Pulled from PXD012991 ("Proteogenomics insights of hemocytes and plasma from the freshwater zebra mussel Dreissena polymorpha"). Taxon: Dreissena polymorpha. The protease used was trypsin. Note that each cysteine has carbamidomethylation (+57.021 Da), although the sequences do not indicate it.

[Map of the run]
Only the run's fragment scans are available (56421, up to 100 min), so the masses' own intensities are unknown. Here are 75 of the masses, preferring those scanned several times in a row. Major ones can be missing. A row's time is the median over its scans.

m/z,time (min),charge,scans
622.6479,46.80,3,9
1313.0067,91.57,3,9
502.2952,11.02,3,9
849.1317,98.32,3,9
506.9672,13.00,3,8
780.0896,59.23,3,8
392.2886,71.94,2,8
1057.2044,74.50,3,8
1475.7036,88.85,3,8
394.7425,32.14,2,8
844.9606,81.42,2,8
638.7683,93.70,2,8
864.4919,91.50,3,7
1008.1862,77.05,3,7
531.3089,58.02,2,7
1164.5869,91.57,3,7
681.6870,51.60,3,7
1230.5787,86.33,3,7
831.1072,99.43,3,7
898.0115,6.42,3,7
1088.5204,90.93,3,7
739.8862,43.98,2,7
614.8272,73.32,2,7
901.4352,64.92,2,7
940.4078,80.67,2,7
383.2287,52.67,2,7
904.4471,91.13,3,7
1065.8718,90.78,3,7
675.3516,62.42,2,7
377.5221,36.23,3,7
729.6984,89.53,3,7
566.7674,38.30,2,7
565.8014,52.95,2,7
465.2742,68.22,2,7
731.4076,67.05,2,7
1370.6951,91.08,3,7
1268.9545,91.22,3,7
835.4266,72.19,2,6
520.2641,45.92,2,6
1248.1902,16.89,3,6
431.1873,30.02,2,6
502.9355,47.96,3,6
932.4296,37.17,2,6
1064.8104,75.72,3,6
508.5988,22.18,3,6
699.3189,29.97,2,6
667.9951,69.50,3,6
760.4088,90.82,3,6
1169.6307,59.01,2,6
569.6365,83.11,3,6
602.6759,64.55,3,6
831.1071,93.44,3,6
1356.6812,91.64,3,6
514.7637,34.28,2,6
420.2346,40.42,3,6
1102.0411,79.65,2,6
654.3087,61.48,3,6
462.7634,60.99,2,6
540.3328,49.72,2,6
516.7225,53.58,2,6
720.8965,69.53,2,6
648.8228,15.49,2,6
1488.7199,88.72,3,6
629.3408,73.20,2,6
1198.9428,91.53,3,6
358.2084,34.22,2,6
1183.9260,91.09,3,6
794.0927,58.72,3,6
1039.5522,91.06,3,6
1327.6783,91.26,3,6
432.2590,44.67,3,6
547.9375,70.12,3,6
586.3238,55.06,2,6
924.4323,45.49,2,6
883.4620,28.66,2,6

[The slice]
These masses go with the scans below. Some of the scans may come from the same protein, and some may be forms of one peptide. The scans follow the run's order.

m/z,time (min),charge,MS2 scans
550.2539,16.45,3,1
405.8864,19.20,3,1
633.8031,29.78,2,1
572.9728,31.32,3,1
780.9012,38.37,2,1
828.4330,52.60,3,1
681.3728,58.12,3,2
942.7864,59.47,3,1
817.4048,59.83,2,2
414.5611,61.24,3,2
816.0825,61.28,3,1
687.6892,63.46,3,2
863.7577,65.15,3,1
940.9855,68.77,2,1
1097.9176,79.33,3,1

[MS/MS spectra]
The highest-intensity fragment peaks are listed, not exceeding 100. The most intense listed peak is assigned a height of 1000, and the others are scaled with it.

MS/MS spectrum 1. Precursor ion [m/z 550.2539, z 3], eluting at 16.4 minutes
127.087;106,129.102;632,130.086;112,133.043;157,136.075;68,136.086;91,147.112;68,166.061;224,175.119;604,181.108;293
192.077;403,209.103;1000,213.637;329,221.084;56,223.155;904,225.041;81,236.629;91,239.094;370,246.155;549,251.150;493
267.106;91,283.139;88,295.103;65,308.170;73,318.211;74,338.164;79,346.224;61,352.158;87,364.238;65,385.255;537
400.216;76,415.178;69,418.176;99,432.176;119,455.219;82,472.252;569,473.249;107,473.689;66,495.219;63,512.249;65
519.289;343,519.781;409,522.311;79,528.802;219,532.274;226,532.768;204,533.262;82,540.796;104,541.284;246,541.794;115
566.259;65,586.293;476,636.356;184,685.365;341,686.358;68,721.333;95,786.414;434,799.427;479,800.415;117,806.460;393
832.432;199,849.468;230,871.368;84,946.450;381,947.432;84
Ions assigned: 175.119 (y1+); 246.155 (y2+); 472.252 (y4+); 236.629 (y4++); 586.293 (y5+); 685.365 (y6+); 786.414 (y7+); 946.450 (y8+); 209.103 (b2+); 308.170 (b3+); 566.259 (b5+); 352.158 (b6++); 432.176 (b7++); 455.219 (y4-NH3+); 473.689 (b8-H2O++); 181.108 (a2+); 495.219 (HVEE internal); 133.043 (imm. C(cam))
Call: AHVEEHCTVNPEAR
Estimated probability: 0.99
Protein: U1-type domain-containing protein (DPMN_126031, A0A9D4GW99)

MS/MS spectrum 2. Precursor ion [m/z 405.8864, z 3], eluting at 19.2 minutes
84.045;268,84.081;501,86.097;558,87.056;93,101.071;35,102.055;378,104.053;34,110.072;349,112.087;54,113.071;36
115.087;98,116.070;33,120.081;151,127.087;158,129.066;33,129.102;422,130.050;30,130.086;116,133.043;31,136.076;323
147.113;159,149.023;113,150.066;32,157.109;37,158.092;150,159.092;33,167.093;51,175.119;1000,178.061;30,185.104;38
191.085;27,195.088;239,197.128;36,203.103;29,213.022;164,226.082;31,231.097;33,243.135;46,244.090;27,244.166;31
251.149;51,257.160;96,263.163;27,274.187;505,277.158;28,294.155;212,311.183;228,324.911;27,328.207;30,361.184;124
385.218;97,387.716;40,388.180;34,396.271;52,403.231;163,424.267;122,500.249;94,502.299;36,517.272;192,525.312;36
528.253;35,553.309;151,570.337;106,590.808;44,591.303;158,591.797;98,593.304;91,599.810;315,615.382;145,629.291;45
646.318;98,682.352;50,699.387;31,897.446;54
Ions assigned: 175.119 (y1+); 274.187 (y2+); 403.231 (y3+); 517.272 (y4+); 646.318 (y5+); 388.180 (y6++); 328.207 (b2+); 570.337 (b4+); 699.387 (b5+); 157.109 (y1-H2O+); 158.092 (y1-NH3+); 257.160 (y2-NH3+); 385.218 (y3-H2O+); 500.249 (y4-NH3+); 629.291 (y5-NH3+); 311.183 (b2-NH3+); 424.267 (b3-NH3+); 553.309 (b4-NH3+); 277.158 (b4-NH3++); 682.352 (b5-NH3+); 84.045 (imm. E-H2O); 86.097 (imm. L/I); 87.056 (imm. N); 102.055 (imm. E); 112.087 (imm. R-NH3)
Call: K(carb)RLEENEVR
Estimated probability: 0.80
Other possibilities: (carb)-KRLEENEVR (prob. 0.05); another sequence or form (prob. 0.15)
Protein: MSP domain-containing protein (DPMN_178182, A0A9D4IJM6)

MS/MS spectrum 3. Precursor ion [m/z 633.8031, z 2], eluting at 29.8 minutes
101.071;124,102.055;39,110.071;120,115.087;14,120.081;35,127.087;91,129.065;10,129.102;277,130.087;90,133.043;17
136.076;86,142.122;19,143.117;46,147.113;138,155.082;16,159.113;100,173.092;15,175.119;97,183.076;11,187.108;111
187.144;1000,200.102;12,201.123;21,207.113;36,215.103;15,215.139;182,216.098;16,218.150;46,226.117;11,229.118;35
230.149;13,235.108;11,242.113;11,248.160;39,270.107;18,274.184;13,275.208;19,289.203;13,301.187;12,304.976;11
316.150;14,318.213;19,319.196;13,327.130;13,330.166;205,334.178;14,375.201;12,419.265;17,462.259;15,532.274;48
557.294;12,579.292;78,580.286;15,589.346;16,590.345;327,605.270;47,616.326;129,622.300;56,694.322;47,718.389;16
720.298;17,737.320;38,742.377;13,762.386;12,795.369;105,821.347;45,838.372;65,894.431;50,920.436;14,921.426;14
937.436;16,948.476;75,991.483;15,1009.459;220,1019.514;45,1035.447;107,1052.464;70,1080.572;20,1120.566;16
Ions assigned: 147.113 (y1+); 318.213 (y2+); 622.300 (y5+); 737.320 (y6+); 838.372 (y7+); 937.436 (y8+); 1052.464 (y9+); 215.139 (b2+); 330.166 (b3+); 129.102 (y1-H2O+); 130.087 (y1-NH3+); 301.187 (y2-NH3+); 605.270 (y5-NH3+); 720.298 (y6-NH3+); 821.347 (y7-NH3+); 1035.447 (y9-NH3+); 187.144 (a2+); 187.108 (DV-CO internal); 201.123 (VT internal); 215.103 (DV internal); 229.118 (ID internal); 316.150 (DVT internal); 133.043 (imm. C(cam))
Call: TIDVTDCGSK(carb)K
Estimated probability: 0.85
Other possibilities: another sequence or form (prob. 0.15)
Protein: Ferric-chelate reductase 1 (DPMN_083822, A0A9D3Y9H5)

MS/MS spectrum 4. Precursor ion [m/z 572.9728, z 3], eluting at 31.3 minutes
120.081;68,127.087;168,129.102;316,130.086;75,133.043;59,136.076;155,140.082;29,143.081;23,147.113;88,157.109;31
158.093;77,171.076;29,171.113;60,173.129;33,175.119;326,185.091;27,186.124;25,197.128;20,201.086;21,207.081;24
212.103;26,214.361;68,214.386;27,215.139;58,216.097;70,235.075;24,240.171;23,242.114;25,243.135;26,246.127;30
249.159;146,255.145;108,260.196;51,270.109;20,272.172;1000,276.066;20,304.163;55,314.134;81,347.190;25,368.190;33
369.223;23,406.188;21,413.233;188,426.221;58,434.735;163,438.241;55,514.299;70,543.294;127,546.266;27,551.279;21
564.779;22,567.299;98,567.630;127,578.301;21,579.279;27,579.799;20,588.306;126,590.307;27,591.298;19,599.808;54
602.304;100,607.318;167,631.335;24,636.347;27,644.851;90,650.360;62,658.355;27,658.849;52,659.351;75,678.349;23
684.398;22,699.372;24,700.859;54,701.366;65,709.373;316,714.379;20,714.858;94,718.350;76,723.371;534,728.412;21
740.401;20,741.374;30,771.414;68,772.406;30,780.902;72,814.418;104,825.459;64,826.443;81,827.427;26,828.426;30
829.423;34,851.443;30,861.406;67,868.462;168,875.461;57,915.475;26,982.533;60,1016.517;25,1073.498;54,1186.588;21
Ions assigned: 175.119 (y1+); 272.172 (y2+); 514.299 (y4+); 684.398 (y6+); 982.533 (y9+); 699.372 (y12++); 780.902 (y13++); 368.190 (b5++); 602.304 (b10++); 658.849 (b11++); 723.371 (b12++); 157.109 (y1-H2O+); 158.093 (y1-NH3+); 255.145 (y2-NH3+); 868.462 (y8-NH3+); 434.735 (y8-NH3++); 718.350 (b5-NH3+); 814.418 (b6-H2O+); 1073.498 (b9-NH3+); 1186.588 (b10-NH3+); 714.858 (b12-NH3++); 567.299 (p-NH3+++); 171.113 (GI internal); 212.103 (PN internal); 215.139 (IE-CO internal); 243.135 (IE internal); 133.043 (imm. C(cam)); 136.076 (imm. Y); 567.630 (p-NH3+++ iso1); 659.351 (b11++ iso1)
Call: RYCVRPNSGIIEPR
Estimated probability: 0.99
Protein: MSP domain-containing protein (DPMN_178182, A0A9D4IJM6)

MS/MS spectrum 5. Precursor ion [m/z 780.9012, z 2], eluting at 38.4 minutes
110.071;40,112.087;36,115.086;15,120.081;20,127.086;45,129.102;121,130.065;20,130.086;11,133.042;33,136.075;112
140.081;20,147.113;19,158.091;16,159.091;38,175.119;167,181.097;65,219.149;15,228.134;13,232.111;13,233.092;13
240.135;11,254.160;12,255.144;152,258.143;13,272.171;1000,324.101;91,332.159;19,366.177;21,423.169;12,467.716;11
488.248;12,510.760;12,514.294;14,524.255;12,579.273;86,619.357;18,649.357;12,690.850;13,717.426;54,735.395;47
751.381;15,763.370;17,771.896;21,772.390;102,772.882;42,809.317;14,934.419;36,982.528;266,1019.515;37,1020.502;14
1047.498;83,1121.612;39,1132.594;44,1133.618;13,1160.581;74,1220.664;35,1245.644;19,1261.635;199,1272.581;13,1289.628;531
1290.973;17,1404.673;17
Relative to scan 4, the neutral mass is about 156.11 Da lighter. Recurring here: that scan's y1+, y2+, y4+ and y9+. Shifted by that mass, divided by the ion's charge: scan 4's b10++ to 524.255 (b9++ here).
Ions assigned: 175.119 (y1+); 272.171 (y2+); 514.294 (y4+); 982.528 (y9+); 619.357 (y11++); 324.101 (b2+); 423.169 (b3+); 579.273 (b4+); 934.419 (b8+); 467.716 (b8++); 1047.498 (b9+); 524.255 (b9++); 1160.581 (b10+); 1289.628 (b11+); 158.091 (y1-NH3+); 254.160 (y2-H2O+); 255.144 (y2-NH3+); 1121.612 (y10-NH3+); 1220.664 (y11-NH3+); 690.850 (y12-NH3++); 1132.594 (a10+); 1261.635 (a11+); 771.896 (p-H2O++); 772.390 (p-NH3++); 240.135 (SGI-H2O internal); 258.143 (SGI internal); 112.087 (imm. R-NH3); 133.042 (imm. C(cam)); 136.075 (imm. Y)
Call: YCVRPNSGIIEPR
Estimated probability: 0.99
Protein: MSP domain-containing protein (DPMN_178182, A0A9D4IJM6)

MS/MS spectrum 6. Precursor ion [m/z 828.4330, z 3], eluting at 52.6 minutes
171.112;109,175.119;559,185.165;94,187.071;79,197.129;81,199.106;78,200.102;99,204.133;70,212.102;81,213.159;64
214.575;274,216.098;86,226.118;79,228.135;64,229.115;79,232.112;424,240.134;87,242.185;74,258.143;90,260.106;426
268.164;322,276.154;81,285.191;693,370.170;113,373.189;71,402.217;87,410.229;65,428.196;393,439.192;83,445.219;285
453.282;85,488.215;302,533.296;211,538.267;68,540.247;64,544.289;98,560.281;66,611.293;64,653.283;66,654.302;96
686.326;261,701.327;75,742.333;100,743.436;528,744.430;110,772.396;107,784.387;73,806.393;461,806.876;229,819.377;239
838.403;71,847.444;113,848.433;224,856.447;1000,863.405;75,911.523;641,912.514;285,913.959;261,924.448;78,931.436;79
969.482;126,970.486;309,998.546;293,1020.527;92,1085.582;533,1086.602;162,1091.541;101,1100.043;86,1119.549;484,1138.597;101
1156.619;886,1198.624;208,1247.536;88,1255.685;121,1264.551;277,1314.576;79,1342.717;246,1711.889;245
Ions assigned: 276.154 (y2+); 533.296 (y4+); 743.436 (y6+); 911.523 (y8+); 998.546 (y9+); 1085.582 (y10+); 1156.619 (y11+); 1255.685 (y12+); 1342.717 (y13+); 1711.889 (y17+); 856.447 (y17++); 913.959 (y18++); 1100.043 (y21++); 285.191 (b2+); 445.219 (b3+); 544.289 (b4+); 772.396 (b6+); 970.486 (b8+); 258.143 (y2-H2O+); 1138.597 (y11-H2O+); 847.444 (y17-H2O++); 1091.541 (y21-NH3++); 268.164 (b2-NH3+); 428.196 (b3-NH3+); 171.112 (VA internal); 185.165 (VL-CO internal); 199.106 (PT internal); 213.159 (VL internal); 229.115 (LD internal); 232.112 (CV-CO internal); 242.185 (IK internal); 260.106 (CV internal); 370.170 (PTGN internal); 373.189 (CVL internal); 488.215 (CVLD internal)
Call: LK(carb)CVLDPTGNSVASSPAPIKEEK
Estimated probability: 0.90
Protein: MSP domain-containing protein (DPMN_178182, A0A9D4IJM6)

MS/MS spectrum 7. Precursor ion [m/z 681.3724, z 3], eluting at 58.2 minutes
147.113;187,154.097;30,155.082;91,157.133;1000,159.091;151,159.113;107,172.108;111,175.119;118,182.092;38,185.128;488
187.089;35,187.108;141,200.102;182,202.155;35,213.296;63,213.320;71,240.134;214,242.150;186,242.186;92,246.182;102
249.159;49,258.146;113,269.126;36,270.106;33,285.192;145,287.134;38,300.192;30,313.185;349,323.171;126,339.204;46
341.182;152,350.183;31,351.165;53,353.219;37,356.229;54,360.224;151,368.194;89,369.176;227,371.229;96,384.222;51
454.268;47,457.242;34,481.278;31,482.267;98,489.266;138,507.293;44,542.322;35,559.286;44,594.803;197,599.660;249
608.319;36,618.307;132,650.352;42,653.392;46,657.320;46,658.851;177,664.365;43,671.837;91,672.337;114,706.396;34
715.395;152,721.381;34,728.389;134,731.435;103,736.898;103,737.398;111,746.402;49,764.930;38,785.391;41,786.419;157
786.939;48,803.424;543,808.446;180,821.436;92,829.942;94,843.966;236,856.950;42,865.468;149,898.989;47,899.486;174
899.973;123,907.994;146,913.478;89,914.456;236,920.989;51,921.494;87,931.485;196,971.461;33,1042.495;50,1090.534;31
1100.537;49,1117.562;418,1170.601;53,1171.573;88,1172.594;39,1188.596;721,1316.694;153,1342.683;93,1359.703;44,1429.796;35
Ions assigned: none made
Call: no peptide assigned

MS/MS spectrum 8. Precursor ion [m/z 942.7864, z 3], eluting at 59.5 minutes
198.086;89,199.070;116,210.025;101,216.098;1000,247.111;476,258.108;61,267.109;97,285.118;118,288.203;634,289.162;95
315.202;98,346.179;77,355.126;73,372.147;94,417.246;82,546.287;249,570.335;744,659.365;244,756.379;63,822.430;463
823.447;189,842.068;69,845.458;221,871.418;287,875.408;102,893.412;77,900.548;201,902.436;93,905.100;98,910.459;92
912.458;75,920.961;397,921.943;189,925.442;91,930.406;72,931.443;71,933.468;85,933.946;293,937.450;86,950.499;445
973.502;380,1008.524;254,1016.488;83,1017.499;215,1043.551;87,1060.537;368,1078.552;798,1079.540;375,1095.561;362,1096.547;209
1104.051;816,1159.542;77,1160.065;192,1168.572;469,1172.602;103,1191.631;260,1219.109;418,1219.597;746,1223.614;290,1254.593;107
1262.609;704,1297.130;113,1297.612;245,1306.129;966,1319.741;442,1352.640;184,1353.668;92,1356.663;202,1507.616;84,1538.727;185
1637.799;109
Ions assigned: 288.203 (y2+); 417.246 (y3+); 546.287 (y4+); 659.365 (y5+); 822.430 (y6+); 950.499 (y7+); 1078.552 (y8+); 1191.631 (y9+); 1319.741 (y10+); 973.502 (y15++); 1060.537 (y17++); 1104.051 (y18++); 1168.572 (y19++); 1219.109 (y20++); 1262.609 (y21++); 1306.129 (y22++); 1356.663 (y23++); 216.098 (b2+); 1507.616 (b14+); 933.468 (y7-NH3+); 1160.065 (y19-NH3++); 1297.130 (y22-H2O++); 1297.612 (y22-NH3++); 198.086 (b2-H2O+); 199.070 (b2-NH3+); 285.118 (b3-H2O+); 372.147 (b4-H2O+)
Call: NTSSTESSSPREEDKIQQYIEEIR
Estimated probability: 0.99
Protein: MSP domain-containing protein (DPMN_178182, A0A9D4IJM6)

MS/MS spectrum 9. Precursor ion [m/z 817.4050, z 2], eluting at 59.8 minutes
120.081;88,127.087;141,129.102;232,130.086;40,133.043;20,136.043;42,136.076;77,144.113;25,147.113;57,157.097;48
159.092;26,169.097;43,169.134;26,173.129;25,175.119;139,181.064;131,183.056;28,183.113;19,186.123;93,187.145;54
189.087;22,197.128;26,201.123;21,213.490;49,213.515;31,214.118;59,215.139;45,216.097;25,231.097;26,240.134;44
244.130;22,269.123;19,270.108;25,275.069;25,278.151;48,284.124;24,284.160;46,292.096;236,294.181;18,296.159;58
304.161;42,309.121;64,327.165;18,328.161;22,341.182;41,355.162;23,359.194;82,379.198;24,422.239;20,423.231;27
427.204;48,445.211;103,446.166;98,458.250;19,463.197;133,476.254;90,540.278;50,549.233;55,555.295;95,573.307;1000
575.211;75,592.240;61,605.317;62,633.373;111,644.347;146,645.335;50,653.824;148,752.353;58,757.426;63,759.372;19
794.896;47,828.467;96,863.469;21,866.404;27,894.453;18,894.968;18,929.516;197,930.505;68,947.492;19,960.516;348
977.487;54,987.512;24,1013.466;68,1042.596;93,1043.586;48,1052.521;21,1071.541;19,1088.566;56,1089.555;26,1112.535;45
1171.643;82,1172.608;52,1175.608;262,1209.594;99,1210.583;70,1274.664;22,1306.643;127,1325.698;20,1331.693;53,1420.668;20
Ions assigned: none made
Call: unidentified

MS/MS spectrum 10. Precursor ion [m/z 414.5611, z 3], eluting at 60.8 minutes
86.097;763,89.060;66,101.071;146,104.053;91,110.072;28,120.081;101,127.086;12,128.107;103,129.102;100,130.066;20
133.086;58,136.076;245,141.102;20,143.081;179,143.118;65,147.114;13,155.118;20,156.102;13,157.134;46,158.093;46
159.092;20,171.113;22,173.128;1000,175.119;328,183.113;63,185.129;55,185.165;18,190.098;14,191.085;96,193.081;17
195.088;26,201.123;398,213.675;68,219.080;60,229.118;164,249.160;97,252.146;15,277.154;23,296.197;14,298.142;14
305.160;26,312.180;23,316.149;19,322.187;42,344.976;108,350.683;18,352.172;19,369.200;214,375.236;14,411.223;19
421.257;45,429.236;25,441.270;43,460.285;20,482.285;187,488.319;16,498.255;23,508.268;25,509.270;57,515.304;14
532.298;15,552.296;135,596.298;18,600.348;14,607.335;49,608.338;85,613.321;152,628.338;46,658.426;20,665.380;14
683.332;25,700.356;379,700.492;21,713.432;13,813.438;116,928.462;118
Ions assigned: 175.119 (y1+); 312.180 (y2+); 369.200 (y3+); 482.285 (y4+); 613.321 (y5+); 700.356 (y6+); 350.683 (y6++); 813.438 (y7+); 928.462 (y8+); 201.123 (b2+); 429.236 (b4+); 158.093 (y1-NH3+); 352.172 (y3-NH3+); 596.298 (y5-NH3+); 683.332 (y6-NH3+); 183.113 (b2-H2O+); 296.197 (b3-H2O+); 411.223 (b4-H2O+); 173.128 (a2+); 143.118 (LG-CO internal); 171.113 (LG internal); 191.085 (SM-CO internal); 195.088 (GH internal); 219.080 (SM internal); 229.118 (LD internal); 298.142 (DIS-H2O internal); 316.149 (DIS internal); 441.270 (VLDI internal); 86.097 (imm. L/I); 104.053 (imm. M); 110.072 (imm. H)
Call: TVLDISMLGHR
Estimated probability: 0.99
Protein: SAM domain-containing protein (DPMN_014139, A0A9D4S2F3)

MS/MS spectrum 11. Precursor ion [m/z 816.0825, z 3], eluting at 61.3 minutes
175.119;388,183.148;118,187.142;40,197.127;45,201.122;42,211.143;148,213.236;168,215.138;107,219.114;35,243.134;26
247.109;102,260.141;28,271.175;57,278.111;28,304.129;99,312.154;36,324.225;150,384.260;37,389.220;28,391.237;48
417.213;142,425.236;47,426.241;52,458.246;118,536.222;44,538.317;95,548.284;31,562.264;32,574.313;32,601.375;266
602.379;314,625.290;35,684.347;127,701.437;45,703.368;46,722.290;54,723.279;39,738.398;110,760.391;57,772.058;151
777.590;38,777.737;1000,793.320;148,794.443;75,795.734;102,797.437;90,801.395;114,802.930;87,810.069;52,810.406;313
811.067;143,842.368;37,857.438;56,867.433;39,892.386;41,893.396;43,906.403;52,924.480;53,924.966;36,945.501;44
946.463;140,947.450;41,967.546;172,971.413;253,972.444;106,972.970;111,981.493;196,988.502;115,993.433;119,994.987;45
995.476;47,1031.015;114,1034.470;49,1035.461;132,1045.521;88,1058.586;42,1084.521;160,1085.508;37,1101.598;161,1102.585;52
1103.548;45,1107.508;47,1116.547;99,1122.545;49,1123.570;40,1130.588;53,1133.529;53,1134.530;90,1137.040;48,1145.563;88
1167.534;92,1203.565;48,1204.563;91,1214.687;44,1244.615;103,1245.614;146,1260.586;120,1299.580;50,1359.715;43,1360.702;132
Ions assigned: 175.119 (y1+); 458.246 (y3+); 574.313 (y9++); 738.398 (y12++); 802.930 (y13++); 867.433 (y14++); 924.480 (y15++); 981.493 (y16++); 1031.015 (y17++); 777.737 (y19+++); 842.368 (b7+); 971.413 (b8+); 1084.521 (b9+); 1299.580 (b11+); 994.987 (b17++); 684.347 (y5-NH3+); 797.437 (y6-NH3+); 967.546 (y8-NH3+); 1130.588 (y9-NH3+); 972.970 (y16-NH3++); 1167.534 (b10-H2O+); 810.069 (p-H2O+++); 810.406 (p-NH3+++)
Call: DNRVNNEELTNYGLISRPWR
Estimated probability: 0.90
Protein: Ferric-chelate reductase 1 (DPMN_083822, A0A9D3Y9H5)

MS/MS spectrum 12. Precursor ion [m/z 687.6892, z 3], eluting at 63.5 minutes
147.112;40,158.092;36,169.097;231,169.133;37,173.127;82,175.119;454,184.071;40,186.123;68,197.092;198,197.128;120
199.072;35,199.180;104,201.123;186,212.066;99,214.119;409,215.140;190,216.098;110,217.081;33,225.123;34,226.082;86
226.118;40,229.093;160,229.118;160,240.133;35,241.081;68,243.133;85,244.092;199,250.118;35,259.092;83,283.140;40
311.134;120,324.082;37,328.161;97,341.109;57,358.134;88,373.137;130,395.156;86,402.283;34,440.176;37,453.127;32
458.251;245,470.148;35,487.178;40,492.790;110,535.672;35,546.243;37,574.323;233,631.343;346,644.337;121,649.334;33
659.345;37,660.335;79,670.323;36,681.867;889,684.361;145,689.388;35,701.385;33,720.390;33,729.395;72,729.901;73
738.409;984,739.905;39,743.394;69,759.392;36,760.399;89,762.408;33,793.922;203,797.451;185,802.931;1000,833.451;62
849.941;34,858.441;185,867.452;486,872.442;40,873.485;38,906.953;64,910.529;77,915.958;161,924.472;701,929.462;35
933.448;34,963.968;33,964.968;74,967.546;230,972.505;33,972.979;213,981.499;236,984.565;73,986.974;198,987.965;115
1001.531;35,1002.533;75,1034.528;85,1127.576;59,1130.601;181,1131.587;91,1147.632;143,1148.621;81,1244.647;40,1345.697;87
Relative to scan 11, this peptide measures about 385.18 Da lighter. Recurring here: that scan's y1+, y3+, y9++, y12++, y13++, y14++, y15++ and y16++.
Ions assigned: 175.119 (y1+); 458.251 (y3+); 701.385 (y5+); 984.565 (y8+); 492.790 (y8++); 1147.632 (y9+); 574.323 (y9++); 631.343 (y10++); 681.867 (y11++); 738.409 (y12++); 802.931 (y13++); 867.452 (y14++); 924.472 (y15++); 981.499 (y16++); 214.119 (b2+); 328.161 (b3+); 158.092 (y1-NH3+); 684.361 (y5-NH3+); 910.529 (y7-NH3+); 967.546 (y8-NH3+); 1130.601 (y9-NH3+); 1244.647 (y10-NH3+); 1345.697 (y11-NH3+); 729.901 (y12-NH3++); 793.922 (y13-H2O++); 858.441 (y14-H2O++); 915.958 (y15-NH3++); 972.979 (y16-NH3++); 197.092 (b2-NH3+); 311.134 (b3-NH3+); 440.176 (b4-NH3+); 186.123 (a2+); 173.127 (IS-CO internal); 197.128 (LT-H2O internal); 201.123 (IS internal); 215.140 (LT internal); 216.098 (TN internal); 225.123 (EL-H2O internal); 226.082 (NE-H2O internal); 229.093 (NN internal); 241.081 (EE-H2O internal); 243.133 (EL internal); 244.092 (NE internal); 259.092 (EE internal); 358.134 (NNE internal); 373.137 (NEE internal); 487.178 (NNEE internal)
Call: VNNEELTNYGLISRPWR
Estimated probability: 0.99
Protein: Ferric-chelate reductase 1 (DPMN_083822, A0A9D3Y9H5)

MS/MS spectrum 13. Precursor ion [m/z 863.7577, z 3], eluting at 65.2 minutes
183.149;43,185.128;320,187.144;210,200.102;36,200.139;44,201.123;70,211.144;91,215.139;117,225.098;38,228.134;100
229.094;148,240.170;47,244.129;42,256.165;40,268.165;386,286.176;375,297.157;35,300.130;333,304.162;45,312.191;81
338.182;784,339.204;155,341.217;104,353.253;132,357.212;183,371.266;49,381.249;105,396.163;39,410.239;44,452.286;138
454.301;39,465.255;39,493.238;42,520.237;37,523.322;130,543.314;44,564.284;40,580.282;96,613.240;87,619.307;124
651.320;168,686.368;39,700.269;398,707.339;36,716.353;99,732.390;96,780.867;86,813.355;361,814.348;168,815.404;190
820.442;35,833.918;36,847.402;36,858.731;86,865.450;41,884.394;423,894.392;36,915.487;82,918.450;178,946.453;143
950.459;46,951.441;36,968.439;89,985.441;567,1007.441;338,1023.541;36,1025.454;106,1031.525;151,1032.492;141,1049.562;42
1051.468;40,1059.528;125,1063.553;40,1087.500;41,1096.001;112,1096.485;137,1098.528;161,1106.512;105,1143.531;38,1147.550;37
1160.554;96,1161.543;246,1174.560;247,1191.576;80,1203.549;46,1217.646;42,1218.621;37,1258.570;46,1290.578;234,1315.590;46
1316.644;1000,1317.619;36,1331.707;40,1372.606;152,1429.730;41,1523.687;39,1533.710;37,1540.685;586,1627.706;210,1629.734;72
Ions assigned: 338.182 (y2+); 613.240 (y4+); 700.269 (y5+); 813.355 (y6+); 884.394 (y7+); 985.441 (y8+); 1098.528 (y9+); 1258.570 (y10+); 1315.590 (y11+); 1372.606 (y12+); 1540.685 (y14+); 1627.706 (y15+); 814.348 (y15++); 968.439 (y18++); 1096.001 (y21++); 185.128 (b2+); 286.176 (b3+); 1049.562 (b11+); 1217.646 (b13+); 1331.707 (b15+); 1523.687 (y14-NH3+); 1051.468 (y20-H2O++); 1087.500 (y21-NH3++); 1143.531 (y22-H2O++); 268.165 (b3-H2O+); 381.249 (b4-H2O+); 452.286 (b5-H2O+); 523.322 (b6-H2O+); 187.144 (TI-CO internal); 200.139 (IN-CO internal); 201.123 (LS internal); 215.139 (TI internal); 225.098 (HS internal); 228.134 (IN internal); 256.165 (IAA internal); 357.212 (ATIA internal); 396.163 (NGHS internal)
Call: LATIAAINGHSPAGGCLTALSCDYR
Estimated probability: 0.99
Protein: Enoyl-CoA delta isomerase 1, mitochondrial (DPMN_024506, A0A9D4LPG3)

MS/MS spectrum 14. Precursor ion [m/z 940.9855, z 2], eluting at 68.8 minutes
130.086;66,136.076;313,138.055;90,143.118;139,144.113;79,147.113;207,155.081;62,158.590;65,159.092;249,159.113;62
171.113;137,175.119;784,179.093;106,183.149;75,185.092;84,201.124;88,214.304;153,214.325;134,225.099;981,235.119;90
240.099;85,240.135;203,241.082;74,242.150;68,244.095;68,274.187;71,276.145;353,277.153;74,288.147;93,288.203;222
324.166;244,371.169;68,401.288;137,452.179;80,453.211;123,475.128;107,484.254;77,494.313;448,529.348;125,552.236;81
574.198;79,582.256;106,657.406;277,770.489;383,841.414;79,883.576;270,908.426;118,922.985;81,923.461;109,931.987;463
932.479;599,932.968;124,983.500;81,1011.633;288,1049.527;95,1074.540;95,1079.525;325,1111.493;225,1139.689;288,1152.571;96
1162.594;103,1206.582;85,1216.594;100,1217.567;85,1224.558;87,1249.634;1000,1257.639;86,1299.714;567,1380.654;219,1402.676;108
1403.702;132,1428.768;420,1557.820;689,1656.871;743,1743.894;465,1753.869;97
Ions assigned: 175.119 (y1+); 288.203 (y2+); 401.288 (y3+); 529.348 (y4+); 657.406 (y5+); 770.489 (y6+); 883.576 (y7+); 1011.633 (y8+); 1139.689 (y9+); 1299.714 (y10+); 1428.768 (y11+); 1557.820 (y12+); 1656.871 (y13+); 1743.894 (y14+); 225.099 (b2+); 324.166 (b3+); 453.211 (b4+); 582.256 (b5+); 1111.493 (b9+); 1224.558 (b10+); 931.987 (p-H2O++); 932.479 (p-NH3++); 242.150 (QL internal)
Call: HSVEECQQLLQQLIR
Estimated probability: 0.99
Protein: Tumor necrosis factor alpha-induced protein 8-like protein (DPMN_110394, A0A9D4QMV9)

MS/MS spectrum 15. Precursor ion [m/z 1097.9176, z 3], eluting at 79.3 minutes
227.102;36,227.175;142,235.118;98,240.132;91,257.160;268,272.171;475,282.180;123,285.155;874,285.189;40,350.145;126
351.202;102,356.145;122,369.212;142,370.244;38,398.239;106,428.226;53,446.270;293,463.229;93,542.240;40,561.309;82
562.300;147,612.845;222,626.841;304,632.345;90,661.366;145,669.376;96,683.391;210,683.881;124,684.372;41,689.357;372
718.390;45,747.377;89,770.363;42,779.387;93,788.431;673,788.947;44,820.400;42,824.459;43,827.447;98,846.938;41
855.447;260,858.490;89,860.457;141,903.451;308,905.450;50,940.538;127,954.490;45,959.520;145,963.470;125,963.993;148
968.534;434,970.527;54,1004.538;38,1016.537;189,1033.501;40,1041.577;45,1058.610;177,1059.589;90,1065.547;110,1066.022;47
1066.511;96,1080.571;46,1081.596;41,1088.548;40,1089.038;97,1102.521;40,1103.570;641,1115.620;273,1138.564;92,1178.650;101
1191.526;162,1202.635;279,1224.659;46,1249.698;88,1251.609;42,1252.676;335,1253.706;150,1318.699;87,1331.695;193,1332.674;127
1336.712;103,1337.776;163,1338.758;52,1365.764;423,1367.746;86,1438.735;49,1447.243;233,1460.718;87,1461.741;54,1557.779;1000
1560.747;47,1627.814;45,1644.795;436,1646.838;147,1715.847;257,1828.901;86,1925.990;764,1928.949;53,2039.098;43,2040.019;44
Ions assigned: 446.270 (y4+); 561.309 (y5+); 689.357 (y7+); 788.431 (y8+); 903.451 (y9+); 1016.537 (y10+); 1103.570 (y11+); 1202.635 (y12+); 1331.695 (y13+); 1460.718 (y14+); 1557.779 (y15+); 779.387 (y15++); 1644.795 (y16+); 1715.847 (y17+); 1828.901 (y18+); 1925.990 (y19+); 2039.098 (y20+); 1088.548 (y21++); 1447.243 (y28++); 285.155 (b3+); 398.239 (b4+); 632.345 (b6+); 747.377 (b7+); 860.457 (b8+); 959.520 (b9+); 1058.610 (b10+); 1115.620 (b11+); 1252.676 (b12+); 626.841 (b12++); 1365.764 (b13+); 683.391 (b13++); 954.490 (y19-H2O++); 1438.735 (y28-NH3++); 1041.577 (b10-NH3+); 858.490 (b17-H2O++); 257.160 (a3+); 370.244 (a4+); 227.102 (PE internal); 227.175 (IL internal); 235.118 (PH internal); 282.180 (PLA internal); 350.145 (PHD internal); 356.145 (PEE internal); 369.212 (PLAS internal); 463.229 (LPHD internal); 562.300 (PHDIV internal); 661.366 (PHDIVV internal)
Call: GNILPHDIVVGHLPLASPEEVSLDVGADITGR via the M+1 peak
Estimated probability: 0.99
Protein: Ferric-chelate reductase 1 (DPMN_083822, A0A9D3Y9H5)

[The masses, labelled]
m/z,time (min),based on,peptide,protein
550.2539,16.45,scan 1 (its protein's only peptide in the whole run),AHVEEHCTVNPEAR,U1-type domain-containing protein (A0A9D4GW99) (rests on one peptide)
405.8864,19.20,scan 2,K(carb)RLEENEVR (site uncertain),MSP domain-containing protein (A0A9D4IJM6)
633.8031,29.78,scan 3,TIDVTDCGSK(carb)K,Ferric-chelate reductase 1 (A0A9D3Y9H5)
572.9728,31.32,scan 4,RYCVRPNSGIIEPR,MSP domain-containing protein (A0A9D4IJM6)
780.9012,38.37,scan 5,YCVRPNSGIIEPR,MSP domain-containing protein (A0A9D4IJM6)
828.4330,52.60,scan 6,LK(carb)CVLDPTGNSVASSPAPIKEEK,MSP domain-containing protein (A0A9D4IJM6)
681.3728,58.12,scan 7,not assigned,-
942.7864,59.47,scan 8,NTSSTESSSPREEDKIQQYIEEIR,MSP domain-containing protein (A0A9D4IJM6)
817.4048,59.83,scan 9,not assigned,-
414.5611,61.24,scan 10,TVLDISMLGHR,SAM domain-containing protein (A0A9D4S2F3)
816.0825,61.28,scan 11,DNRVNNEELTNYGLISRPWR,Ferric-chelate reductase 1 (A0A9D3Y9H5)
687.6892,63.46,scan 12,VNNEELTNYGLISRPWR,Ferric-chelate reductase 1 (A0A9D3Y9H5)
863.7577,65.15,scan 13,LATIAAINGHSPAGGCLTALSCDYR,"Enoyl-CoA delta isomerase 1, mitochondrial (A0A9D4LPG3)"
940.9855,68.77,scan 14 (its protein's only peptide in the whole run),HSVEECQQLLQQLIR,Tumor necrosis factor alpha-induced protein 8-like protein (A0A9D4QMV9) (rests on one peptide)
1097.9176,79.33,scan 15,GNILPHDIVVGHLPLASPEEVSLDVGADITGR via the M+1 peak,Ferric-chelate reductase 1 (A0A9D3Y9H5)

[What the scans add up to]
- Scans 2, 4, 5, 6 and 8: 5 peptides of MSP domain-containing protein (DPMN_178182, A0A9D4IJM6). These scans cover residues 51-64, 120-142, 171-194 and 201-209 of its 258 residues.
- Scans 3, 11, 12 and 15: 4 peptides of Ferric-chelate reductase 1 (DPMN_083822, A0A9D3Y9H5). These scans cover residues 195-205, 318-337 and 348-379 of its 479 residues.